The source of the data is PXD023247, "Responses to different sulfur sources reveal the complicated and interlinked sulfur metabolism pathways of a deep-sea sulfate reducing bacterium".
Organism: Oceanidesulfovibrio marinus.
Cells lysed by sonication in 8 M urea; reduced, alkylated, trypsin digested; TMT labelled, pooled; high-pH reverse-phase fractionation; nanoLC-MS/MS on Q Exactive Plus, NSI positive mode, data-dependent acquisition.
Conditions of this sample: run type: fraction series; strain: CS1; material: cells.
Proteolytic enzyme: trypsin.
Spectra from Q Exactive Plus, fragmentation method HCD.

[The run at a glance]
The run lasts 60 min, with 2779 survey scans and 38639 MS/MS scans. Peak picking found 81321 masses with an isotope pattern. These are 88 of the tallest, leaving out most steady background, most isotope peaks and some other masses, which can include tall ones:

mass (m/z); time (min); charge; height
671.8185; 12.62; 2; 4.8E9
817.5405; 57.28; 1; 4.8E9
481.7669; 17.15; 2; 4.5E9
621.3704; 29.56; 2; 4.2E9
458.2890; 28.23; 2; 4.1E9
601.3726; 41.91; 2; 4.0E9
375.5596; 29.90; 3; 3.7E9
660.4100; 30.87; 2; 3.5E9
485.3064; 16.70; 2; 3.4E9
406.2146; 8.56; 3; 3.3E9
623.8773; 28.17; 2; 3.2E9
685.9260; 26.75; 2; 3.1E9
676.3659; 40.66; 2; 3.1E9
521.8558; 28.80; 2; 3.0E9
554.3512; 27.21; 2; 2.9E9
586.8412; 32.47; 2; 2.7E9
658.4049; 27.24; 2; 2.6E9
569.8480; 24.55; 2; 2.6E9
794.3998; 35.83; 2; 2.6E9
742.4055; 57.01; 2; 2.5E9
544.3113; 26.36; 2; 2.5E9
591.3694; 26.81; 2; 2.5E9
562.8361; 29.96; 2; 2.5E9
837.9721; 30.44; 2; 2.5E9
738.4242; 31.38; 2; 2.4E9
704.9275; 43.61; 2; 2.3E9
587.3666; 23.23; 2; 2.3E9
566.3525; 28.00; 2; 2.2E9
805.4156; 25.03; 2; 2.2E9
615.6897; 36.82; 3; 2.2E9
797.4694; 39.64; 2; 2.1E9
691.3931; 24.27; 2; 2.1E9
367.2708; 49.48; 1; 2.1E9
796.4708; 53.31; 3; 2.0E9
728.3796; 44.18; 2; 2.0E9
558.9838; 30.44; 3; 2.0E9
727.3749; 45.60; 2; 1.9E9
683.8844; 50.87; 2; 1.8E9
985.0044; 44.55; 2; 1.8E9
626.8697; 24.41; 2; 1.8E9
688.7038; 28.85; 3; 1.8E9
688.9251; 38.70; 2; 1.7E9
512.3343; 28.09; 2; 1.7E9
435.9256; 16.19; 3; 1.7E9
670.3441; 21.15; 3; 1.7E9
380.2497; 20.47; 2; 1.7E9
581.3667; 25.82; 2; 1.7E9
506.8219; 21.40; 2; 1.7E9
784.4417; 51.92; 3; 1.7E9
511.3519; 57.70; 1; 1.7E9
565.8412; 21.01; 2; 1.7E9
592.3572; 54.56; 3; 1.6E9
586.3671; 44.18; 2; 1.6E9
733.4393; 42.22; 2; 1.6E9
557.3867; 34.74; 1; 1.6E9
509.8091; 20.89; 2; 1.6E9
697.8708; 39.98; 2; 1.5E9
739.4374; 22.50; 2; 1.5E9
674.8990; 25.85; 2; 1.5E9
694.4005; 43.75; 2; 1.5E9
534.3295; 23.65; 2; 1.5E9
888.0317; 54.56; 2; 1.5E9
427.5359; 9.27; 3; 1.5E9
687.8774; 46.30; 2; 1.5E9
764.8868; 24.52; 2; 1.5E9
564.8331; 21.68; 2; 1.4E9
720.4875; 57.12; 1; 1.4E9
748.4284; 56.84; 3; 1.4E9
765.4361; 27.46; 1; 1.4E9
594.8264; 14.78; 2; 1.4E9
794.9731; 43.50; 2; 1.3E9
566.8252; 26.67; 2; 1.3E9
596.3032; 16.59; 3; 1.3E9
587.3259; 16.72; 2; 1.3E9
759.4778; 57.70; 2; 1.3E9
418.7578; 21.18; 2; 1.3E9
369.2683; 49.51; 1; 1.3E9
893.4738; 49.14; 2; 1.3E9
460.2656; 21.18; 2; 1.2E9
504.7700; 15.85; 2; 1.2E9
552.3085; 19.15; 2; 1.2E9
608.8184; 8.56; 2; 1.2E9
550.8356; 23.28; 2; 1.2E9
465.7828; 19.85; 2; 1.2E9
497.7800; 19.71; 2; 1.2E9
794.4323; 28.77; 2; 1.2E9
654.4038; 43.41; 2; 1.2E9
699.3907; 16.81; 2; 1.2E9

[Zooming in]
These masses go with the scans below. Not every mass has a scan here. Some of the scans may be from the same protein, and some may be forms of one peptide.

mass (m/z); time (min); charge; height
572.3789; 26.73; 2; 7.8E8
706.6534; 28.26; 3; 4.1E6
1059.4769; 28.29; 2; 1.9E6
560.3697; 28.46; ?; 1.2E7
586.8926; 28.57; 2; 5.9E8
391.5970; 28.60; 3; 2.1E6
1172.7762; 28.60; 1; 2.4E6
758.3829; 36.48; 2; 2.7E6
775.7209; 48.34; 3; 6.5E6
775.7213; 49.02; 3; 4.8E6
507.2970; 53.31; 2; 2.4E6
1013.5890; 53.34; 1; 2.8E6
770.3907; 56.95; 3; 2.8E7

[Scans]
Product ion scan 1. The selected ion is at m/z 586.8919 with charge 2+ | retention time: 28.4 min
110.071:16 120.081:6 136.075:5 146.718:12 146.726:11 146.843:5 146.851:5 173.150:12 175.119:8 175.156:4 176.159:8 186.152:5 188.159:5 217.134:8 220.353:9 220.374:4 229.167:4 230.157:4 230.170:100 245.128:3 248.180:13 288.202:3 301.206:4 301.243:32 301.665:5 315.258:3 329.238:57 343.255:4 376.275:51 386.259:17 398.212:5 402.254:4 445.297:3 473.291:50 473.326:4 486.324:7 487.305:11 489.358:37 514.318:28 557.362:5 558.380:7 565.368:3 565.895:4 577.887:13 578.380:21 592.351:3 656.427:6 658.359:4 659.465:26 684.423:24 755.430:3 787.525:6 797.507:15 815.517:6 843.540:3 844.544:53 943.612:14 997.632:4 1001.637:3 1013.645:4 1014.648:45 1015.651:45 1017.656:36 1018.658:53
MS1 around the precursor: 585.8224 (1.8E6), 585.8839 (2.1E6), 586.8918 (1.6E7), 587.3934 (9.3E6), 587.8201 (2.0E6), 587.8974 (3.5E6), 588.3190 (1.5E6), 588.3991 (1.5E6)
Peak labels: {"376.28": "y1 +K(tmt)", "489.36": "y2 +L", "659.47": "y4 +AV", "787.53": "y5 +Q", "844.54": "y6 +G", "329.24": "b1 +(tmt)-V", "386.26": "b2 +G", "514.32": "b3 +Q", "684.42": "b5 +AV", "797.51": "b6 +L", "301.24": "a1", "486.32": "a3", "656.43": "a5", "577.89": "parent-H2O(2+)", "578.38": "parent-NH3(2+)", "230.17": "intact tag"}
Hits:
#1 (tmt)-VGQAVLK(tmt), probability 95%

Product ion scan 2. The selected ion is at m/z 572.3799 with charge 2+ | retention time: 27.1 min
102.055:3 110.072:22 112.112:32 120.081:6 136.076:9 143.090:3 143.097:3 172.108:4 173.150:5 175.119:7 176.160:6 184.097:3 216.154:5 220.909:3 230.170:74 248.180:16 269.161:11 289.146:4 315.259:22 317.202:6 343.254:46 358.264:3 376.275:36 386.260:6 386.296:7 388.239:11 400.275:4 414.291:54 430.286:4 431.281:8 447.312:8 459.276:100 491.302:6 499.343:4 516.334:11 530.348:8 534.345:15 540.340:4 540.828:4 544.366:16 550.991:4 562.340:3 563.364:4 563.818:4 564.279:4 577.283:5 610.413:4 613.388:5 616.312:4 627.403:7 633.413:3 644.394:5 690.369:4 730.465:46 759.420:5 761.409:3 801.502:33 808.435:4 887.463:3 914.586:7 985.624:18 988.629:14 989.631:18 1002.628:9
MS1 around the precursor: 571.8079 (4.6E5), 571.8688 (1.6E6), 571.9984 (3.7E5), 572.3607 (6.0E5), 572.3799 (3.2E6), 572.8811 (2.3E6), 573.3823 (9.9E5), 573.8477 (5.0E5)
Peak labels: {"376.28": "y1 +K(tmt)", "447.31": "y2 +A", "534.35": "y3 +S", "633.41": "y4 +V", "730.47": "y5 +P", "801.50": "y6 +A", "343.25": "b1 +(tmt)-I", "414.29": "b2 +A", "610.41": "b4 +PV", "358.26": "y1-H2O", "430.29": "y2-NH3", "516.33": "y3-H2O", "315.26": "a1", "386.30": "a2", "230.17": "intact tag"}
Hits:
#1 (tmt)-IAPVSAK(tmt), probability 99%

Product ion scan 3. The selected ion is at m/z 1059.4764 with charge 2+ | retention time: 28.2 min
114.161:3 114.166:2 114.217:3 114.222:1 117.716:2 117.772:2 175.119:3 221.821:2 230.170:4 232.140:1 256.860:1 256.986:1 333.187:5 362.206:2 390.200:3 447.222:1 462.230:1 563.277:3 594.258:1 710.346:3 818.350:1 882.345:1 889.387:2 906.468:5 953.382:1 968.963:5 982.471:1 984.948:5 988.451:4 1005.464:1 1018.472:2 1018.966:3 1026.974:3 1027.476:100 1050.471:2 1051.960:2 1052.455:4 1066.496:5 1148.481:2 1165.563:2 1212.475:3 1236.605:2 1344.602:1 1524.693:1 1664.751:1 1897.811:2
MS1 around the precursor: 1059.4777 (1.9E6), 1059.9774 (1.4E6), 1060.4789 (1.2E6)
Peak labels: {"175.12": "y1 +R", "232.14": "y2 +G", "333.19": "y3 +T", "462.23": "y4 +E", "563.28": "y5 +T", "710.35": "y6 +F", "906.47": "y8 +PV", "1066.50": "y9 +C(cam)", "1165.56": "y10 +V", "1236.61": "y11 +A", "1524.69": "y13 +C(cam)Q", "390.20": "b1 +(tmt)-C(cam)", "447.22": "b2 +G", "594.26": "b3 +M(ox)", "882.35": "b5 +C(cam)Q", "953.38": "b6 +A", "1052.46": "b7 +V", "1212.48": "b8 +C(cam)", "1664.75": "y15-CH4SO", "818.35": "b5-CH4SO", "889.39": "b6-CH4SO", "988.45": "b7-CH4SO", "1148.48": "b8-CH4SO", "1344.60": "b10-CH4SO", "362.21": "a1", "1027.48": "parent-CH4SO(2+)", "1050.47": "parent-H2O(2+)", "230.17": "intact tag"}
Hits:
#1 (tmt)-C(cam)GM(ox)C(cam)QAVC(cam)PVFTETGR, probability 99%

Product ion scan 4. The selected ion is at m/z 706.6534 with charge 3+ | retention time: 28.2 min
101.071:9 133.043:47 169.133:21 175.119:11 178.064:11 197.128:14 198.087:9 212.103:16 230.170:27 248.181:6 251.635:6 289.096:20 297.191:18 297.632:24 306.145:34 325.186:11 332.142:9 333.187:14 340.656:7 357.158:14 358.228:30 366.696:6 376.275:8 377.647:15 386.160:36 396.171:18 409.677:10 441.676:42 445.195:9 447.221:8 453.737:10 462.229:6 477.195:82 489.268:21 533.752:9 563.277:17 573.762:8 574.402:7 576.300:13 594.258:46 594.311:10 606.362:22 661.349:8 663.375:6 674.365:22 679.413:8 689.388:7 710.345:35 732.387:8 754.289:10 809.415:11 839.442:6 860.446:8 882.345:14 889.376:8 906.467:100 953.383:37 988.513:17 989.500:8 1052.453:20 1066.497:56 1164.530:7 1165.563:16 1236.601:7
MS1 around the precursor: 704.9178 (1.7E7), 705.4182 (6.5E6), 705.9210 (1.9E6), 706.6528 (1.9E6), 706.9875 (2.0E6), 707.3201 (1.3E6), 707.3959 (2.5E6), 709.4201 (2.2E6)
Same neutral mass as scan 3, in a different charge state and at about the same time. Recurring here: that scan's y3, y4, y5, y6, y8, y9, y10 and y11.
Peak labels: {"175.12": "y1 +R", "333.19": "y3 +TG", "462.23": "y4 +E", "563.28": "y5 +T", "710.35": "y6 +F", "809.42": "y7 +V", "906.47": "y8 +P", "453.74": "y8(2+)", "1066.50": "y9 +C(cam)", "533.75": "y9(2+)", "1165.56": "y10 +V", "1236.60": "y11 +A", "447.22": "b2 +(tmt)-C(cam)G", "594.26": "b3 +M(ox)", "754.29": "b4 +C(cam)", "882.35": "b5 +Q", "953.38": "b6 +A", "1052.45": "b7 +V", "332.14": "internal TET", "357.16": "internal VC(cam)P", "101.07": "Q immonium", "133.04": "C(cam) immonium", "230.17": "intact tag"}
Hits:
#1 (tmt)-C(cam)GM(ox)C(cam)QAVC(cam)PVFTETGR, probability 99%

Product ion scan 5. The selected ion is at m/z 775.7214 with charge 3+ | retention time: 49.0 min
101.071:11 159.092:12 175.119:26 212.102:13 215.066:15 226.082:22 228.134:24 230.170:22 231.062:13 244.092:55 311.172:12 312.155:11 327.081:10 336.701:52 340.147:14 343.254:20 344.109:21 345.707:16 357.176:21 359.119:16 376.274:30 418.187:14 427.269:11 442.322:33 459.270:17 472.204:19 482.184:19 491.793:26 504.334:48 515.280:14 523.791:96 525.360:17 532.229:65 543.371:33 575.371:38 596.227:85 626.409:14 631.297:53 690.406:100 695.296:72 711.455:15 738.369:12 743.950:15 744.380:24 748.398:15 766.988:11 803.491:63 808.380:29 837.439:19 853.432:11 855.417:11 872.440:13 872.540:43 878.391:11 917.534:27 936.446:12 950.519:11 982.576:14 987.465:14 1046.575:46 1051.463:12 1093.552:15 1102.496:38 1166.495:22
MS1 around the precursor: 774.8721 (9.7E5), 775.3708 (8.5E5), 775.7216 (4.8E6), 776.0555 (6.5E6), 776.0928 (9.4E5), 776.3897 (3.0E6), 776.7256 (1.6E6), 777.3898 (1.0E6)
Peak labels: {"175.12": "y1 +R", "482.18": "y3 +C(cam)M(ox)", "596.23": "y4 +N", "695.30": "y5 +V", "808.38": "y6 +L", "936.45": "y7 +Q", "1051.46": "y8 +D", "1166.50": "y9 +D", "343.25": "b1 +(tmt)-L", "442.32": "b2 +V", "543.37": "b3 +T", "690.41": "b4 +M(ox)", "803.49": "b5 +L", "917.53": "b6 +N", "1046.58": "b7 +E", "418.19": "y3-CH4SO", "532.23": "y4-CH4SO", "631.30": "y5-CH4SO", "744.38": "y6-CH4SO", "872.44": "y7-CH4SO", "987.47": "y8-CH4SO", "1102.50": "y9-CH4SO", "525.36": "b3-H2O", "626.41": "b4-CH4SO", "982.58": "b7-CH4SO", "357.18": "internal LNE", "359.12": "internal DDQ", "472.20": "internal NELD", "101.07": "Q immonium", "230.17": "intact tag"}
Hits:
#1 (tmt)-LVTM(ox)LNELDDQLVNC(cam)M(ox)R, probability 99%

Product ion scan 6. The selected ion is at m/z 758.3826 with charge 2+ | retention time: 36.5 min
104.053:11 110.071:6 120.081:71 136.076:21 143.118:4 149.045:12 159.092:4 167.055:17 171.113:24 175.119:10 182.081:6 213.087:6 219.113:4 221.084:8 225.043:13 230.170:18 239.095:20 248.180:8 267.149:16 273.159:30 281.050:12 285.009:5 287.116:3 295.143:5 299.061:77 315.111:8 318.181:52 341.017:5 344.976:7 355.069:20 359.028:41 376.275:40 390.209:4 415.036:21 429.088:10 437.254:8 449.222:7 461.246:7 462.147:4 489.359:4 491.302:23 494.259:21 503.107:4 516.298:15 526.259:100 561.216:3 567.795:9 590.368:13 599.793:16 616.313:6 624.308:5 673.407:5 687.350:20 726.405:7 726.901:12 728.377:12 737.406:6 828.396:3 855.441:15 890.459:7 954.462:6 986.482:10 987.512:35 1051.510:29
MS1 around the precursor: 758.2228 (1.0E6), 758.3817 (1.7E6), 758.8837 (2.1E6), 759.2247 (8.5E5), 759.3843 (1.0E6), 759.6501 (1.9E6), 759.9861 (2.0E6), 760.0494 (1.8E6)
Peak labels: {"376.28": "y1 +K(tmt)", "491.30": "y2 +D", "590.37": "y3 +V", "737.41": "y4 +M(ox)", "449.22": "y5(2+) +C(cam)", "954.46": "y6 +G", "1051.51": "y7 +P", "526.26": "y7(2+)", "599.79": "y8(2+) +F", "171.11": "b2 +VA", "318.18": "b3 +F", "673.41": "y4-CH4SO", "890.46": "y6-CH4SO", "987.51": "y7-CH4SO", "494.26": "y7-CH4SO(2+)", "567.80": "y8-CH4SO(2+)", "143.12": "a2", "315.11": "internal PGC(cam)", "462.15": "internal PGC(cam)M(ox)", "561.22": "internal PGC(cam)M(ox)V", "104.05": "M immonium", "120.08": "F immonium", "230.17": "intact tag"}
Hits:
#1 VAFFPGC(cam)M(ox)VDK(tmt), probability 99%

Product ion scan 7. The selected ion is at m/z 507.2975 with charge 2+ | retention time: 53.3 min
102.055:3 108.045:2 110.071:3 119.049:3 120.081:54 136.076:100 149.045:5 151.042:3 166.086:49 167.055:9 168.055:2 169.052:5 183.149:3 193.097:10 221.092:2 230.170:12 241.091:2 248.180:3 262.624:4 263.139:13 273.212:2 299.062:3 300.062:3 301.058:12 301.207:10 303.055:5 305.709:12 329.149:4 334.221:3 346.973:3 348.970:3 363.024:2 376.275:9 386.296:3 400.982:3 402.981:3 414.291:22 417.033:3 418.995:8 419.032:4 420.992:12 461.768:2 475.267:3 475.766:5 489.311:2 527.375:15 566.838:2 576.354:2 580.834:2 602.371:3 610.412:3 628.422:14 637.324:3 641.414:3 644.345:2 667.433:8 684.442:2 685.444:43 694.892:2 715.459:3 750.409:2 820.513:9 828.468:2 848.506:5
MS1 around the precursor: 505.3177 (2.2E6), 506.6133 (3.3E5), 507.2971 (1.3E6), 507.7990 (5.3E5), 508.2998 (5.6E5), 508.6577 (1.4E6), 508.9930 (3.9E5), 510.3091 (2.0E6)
Peak labels: {"166.09": "y1 +F", "329.15": "y2 +Y", "301.21": "b1 +(tmt)-A", "414.29": "b2 +I", "527.38": "b3 +L", "628.42": "b4 +T", "685.44": "b5 +G", "848.51": "b6 +Y", "610.41": "b4-H2O", "667.43": "b5-H2O", "273.21": "a1", "386.30": "a2", "820.51": "a6", "193.10": "internal GY-CO", "221.09": "internal GY", "120.08": "F immonium", "136.08": "Y immonium", "230.17": "intact tag"}
Hits:
#1 (tmt)-AILTGYF, probability 98%

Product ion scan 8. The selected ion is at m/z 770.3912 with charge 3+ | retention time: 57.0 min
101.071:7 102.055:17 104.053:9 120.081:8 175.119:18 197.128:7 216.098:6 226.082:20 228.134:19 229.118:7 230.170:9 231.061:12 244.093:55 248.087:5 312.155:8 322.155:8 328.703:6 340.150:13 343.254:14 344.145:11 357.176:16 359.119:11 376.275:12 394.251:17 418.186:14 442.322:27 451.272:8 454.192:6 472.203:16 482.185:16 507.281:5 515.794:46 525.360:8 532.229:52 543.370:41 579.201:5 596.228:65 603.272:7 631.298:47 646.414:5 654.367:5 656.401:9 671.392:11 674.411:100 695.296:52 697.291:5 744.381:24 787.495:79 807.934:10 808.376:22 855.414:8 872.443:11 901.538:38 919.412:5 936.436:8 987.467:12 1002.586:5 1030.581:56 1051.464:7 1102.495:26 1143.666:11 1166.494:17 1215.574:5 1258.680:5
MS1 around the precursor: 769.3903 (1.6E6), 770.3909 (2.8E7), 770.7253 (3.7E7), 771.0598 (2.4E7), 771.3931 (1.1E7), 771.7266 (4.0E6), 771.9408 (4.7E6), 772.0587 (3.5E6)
Compared with scan 5, the neutral mass is about 15.99 Da lighter. Recurring here: that scan's y1, y3, y4, y5, y6, y7, y8 and y9. Shifted by that mass: that scan's b4 to 674.41, b5 to 787.50, b6 to 901.54, b7 to 1030.58.
Peak labels: {"175.12": "y1 +R", "322.16": "y2 +M(ox)", "482.19": "y3 +C(cam)", "596.23": "y4 +N", "695.30": "y5 +V", "808.38": "y6 +L", "936.44": "y7 +Q", "1051.46": "y8 +D", "1166.49": "y9 +D", "343.25": "b1 +(tmt)-L", "442.32": "b2 +V", "543.37": "b3 +T", "674.41": "b4 +M", "787.50": "b5 +L", "901.54": "b6 +N", "1030.58": "b7 +E", "1143.67": "b8 +L", "1258.68": "b9 +D", "418.19": "y3-CH4SO", "532.23": "y4-CH4SO", "579.20": "y4-NH3", "631.30": "y5-CH4SO", "744.38": "y6-CH4SO", "872.44": "y7-CH4SO", "919.41": "y7-NH3", "987.47": "y8-CH4SO", "1102.50": "y9-CH4SO", "1215.57": "y10-CH4SO", "525.36": "b3-H2O", "656.40": "b4-H2O", "646.41": "a4", "1002.59": "a7", "216.10": "internal NE-CO", "226.08": "internal NE-H2O", "228.13": "internal LN", "229.12": "internal LD", "231.06": "internal DD", "244.09": "internal NE", "344.15": "internal LDD", "357.18": "internal LNE", "359.12": "internal DDQ", "472.20": "internal NELD", "101.07": "Q immonium", "102.06": "E immonium", "104.05": "M immonium", "230.17": "intact tag"}
Hits:
#1 (tmt)-LVTMLNELDDQLVNC(cam)M(ox)R, probability 99%

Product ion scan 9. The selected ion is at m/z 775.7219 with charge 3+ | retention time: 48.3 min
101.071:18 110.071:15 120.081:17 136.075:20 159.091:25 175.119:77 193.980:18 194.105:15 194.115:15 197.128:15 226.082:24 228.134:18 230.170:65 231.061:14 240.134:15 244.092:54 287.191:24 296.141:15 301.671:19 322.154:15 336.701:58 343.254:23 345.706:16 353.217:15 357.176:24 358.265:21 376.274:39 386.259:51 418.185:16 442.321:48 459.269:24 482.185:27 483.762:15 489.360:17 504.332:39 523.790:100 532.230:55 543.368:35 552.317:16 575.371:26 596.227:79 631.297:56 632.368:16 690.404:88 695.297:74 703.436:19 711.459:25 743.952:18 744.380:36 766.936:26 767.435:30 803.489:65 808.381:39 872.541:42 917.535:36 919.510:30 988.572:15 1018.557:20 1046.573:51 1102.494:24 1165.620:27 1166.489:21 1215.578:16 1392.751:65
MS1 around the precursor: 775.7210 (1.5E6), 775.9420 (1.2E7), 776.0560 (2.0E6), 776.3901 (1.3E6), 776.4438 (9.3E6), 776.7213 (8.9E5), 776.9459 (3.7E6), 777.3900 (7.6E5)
Same precursor as scan 5. Shared peaks include that scan's b6, b7, y1, y3, y4, y5, y6 and y9.
Peak labels: {"175.12": "y1 +R", "322.15": "y2 +M(ox)", "482.19": "y3 +C(cam)", "596.23": "y4 +N", "695.30": "y5 +V", "808.38": "y6 +L", "1166.49": "y9 +DDQ", "343.25": "b1 +(tmt)-L", "442.32": "b2 +V", "543.37": "b3 +T", "690.40": "b4 +M(ox)", "803.49": "b5 +L", "917.54": "b6 +N", "1046.57": "b7 +E", "418.19": "y3-CH4SO", "532.23": "y4-CH4SO", "631.30": "y5-CH4SO", "744.38": "y6-CH4SO", "1102.49": "y9-CH4SO", "1215.58": "y10-CH4SO", "357.18": "internal LNE", "101.07": "Q immonium", "230.17": "intact tag"}
Hits:
#1 (tmt)-LVTM(ox)LNELDDQLVNC(cam)M(ox)R, probability 99%

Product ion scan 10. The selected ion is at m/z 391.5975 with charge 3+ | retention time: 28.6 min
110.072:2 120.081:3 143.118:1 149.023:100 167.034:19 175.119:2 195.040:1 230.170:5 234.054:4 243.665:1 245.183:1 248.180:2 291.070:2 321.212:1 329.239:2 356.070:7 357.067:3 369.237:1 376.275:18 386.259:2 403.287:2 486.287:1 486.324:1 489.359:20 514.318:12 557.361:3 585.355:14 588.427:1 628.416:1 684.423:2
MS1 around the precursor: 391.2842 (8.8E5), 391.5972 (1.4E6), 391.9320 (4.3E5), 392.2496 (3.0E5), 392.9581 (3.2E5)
Same neutral mass as scan 1, in a different charge state and at about the same time. The peaks in common include scan 1's b1, b2, b3, b5, y1 and y2.
Peak labels: {"376.28": "y1 +K(tmt)", "489.36": "y2 +L", "245.18": "y2(2+)", "588.43": "y3 +V", "329.24": "b1 +(tmt)-V", "386.26": "b2 +G", "514.32": "b3 +Q", "585.36": "b4 +A", "684.42": "b5 +V", "486.32": "a3", "557.36": "a4", "230.17": "intact tag"}
Hits:
#1 (tmt)-VGQAVLK(tmt), probability 99%

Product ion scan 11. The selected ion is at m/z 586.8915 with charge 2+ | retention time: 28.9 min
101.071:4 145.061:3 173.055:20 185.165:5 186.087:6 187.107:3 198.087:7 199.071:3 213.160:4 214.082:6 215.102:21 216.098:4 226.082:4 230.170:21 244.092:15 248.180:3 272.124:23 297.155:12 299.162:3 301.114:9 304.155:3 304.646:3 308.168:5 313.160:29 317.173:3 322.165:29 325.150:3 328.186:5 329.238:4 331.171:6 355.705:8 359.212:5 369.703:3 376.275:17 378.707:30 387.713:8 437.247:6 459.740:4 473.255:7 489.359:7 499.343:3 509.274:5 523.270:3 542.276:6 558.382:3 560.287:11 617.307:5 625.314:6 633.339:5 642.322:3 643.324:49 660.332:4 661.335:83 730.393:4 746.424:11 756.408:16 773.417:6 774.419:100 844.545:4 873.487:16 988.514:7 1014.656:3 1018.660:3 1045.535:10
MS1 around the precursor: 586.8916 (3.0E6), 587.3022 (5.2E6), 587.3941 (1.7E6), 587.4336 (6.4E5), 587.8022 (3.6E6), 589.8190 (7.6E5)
Peak labels: {"376.28": "y1 +K(tmt)", "489.36": "y2 +I", "844.55": "y6", "329.24": "b1 +(tmt)-V", "499.34": "b3 +LG", "230.17": "intact tag"}
Hits:
#1 (tmt)-VLGNAIK(tmt), probability 55%

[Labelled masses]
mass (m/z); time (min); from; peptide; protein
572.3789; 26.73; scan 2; (tmt)-IAPVSAK(tmt); Glycolate oxidase iron-sulfur subunit (A0A6P1ZFR7)
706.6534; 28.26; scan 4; (tmt)-C(cam)GM(ox)C(cam)QAVC(cam)PVFTETGR; Glycolate oxidase iron-sulfur subunit (A0A6P1ZFR7)
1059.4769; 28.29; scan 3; (tmt)-C(cam)GM(ox)C(cam)QAVC(cam)PVFTETGR; Glycolate oxidase iron-sulfur subunit (A0A6P1ZFR7)
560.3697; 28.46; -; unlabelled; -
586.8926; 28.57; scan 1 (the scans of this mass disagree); (tmt)-VGQAVLK(tmt); Glycolate oxidase iron-sulfur subunit (A0A6P1ZFR7)
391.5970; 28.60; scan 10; (tmt)-VGQAVLK(tmt); Glycolate oxidase iron-sulfur subunit (A0A6P1ZFR7)
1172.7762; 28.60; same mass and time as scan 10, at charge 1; (tmt)-VGQAVLK(tmt); Glycolate oxidase iron-sulfur subunit (A0A6P1ZFR7)
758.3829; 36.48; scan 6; VAFFPGC(cam)M(ox)VDK(tmt); Glycolate oxidase iron-sulfur subunit (A0A6P1ZFR7)
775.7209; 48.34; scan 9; (tmt)-LVTM(ox)LNELDDQLVNC(cam)M(ox)R; Glycolate oxidase iron-sulfur subunit (A0A6P1ZFR7)
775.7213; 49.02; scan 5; (tmt)-LVTM(ox)LNELDDQLVNC(cam)M(ox)R; Glycolate oxidase iron-sulfur subunit (A0A6P1ZFR7)
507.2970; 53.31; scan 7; (tmt)-AILTGYF; Glycolate oxidase iron-sulfur subunit (A0A6P1ZFR7)
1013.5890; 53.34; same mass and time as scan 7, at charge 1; (tmt)-AILTGYF; Glycolate oxidase iron-sulfur subunit (A0A6P1ZFR7)
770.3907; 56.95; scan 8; (tmt)-LVTMLNELDDQLVNC(cam)M(ox)R; Glycolate oxidase iron-sulfur subunit (A0A6P1ZFR7)

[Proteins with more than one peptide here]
- Scans 1, 2, 3, 4, 5, 6, 7, 8, 9 and 10: 6 peptides of Glycolate oxidase iron-sulfur subunit (DQK91_10495, A0A6P1ZFR7). These scans cover residues 7-39, 97-103, 188-198, 203-209 and 287-293 of its 427 residues.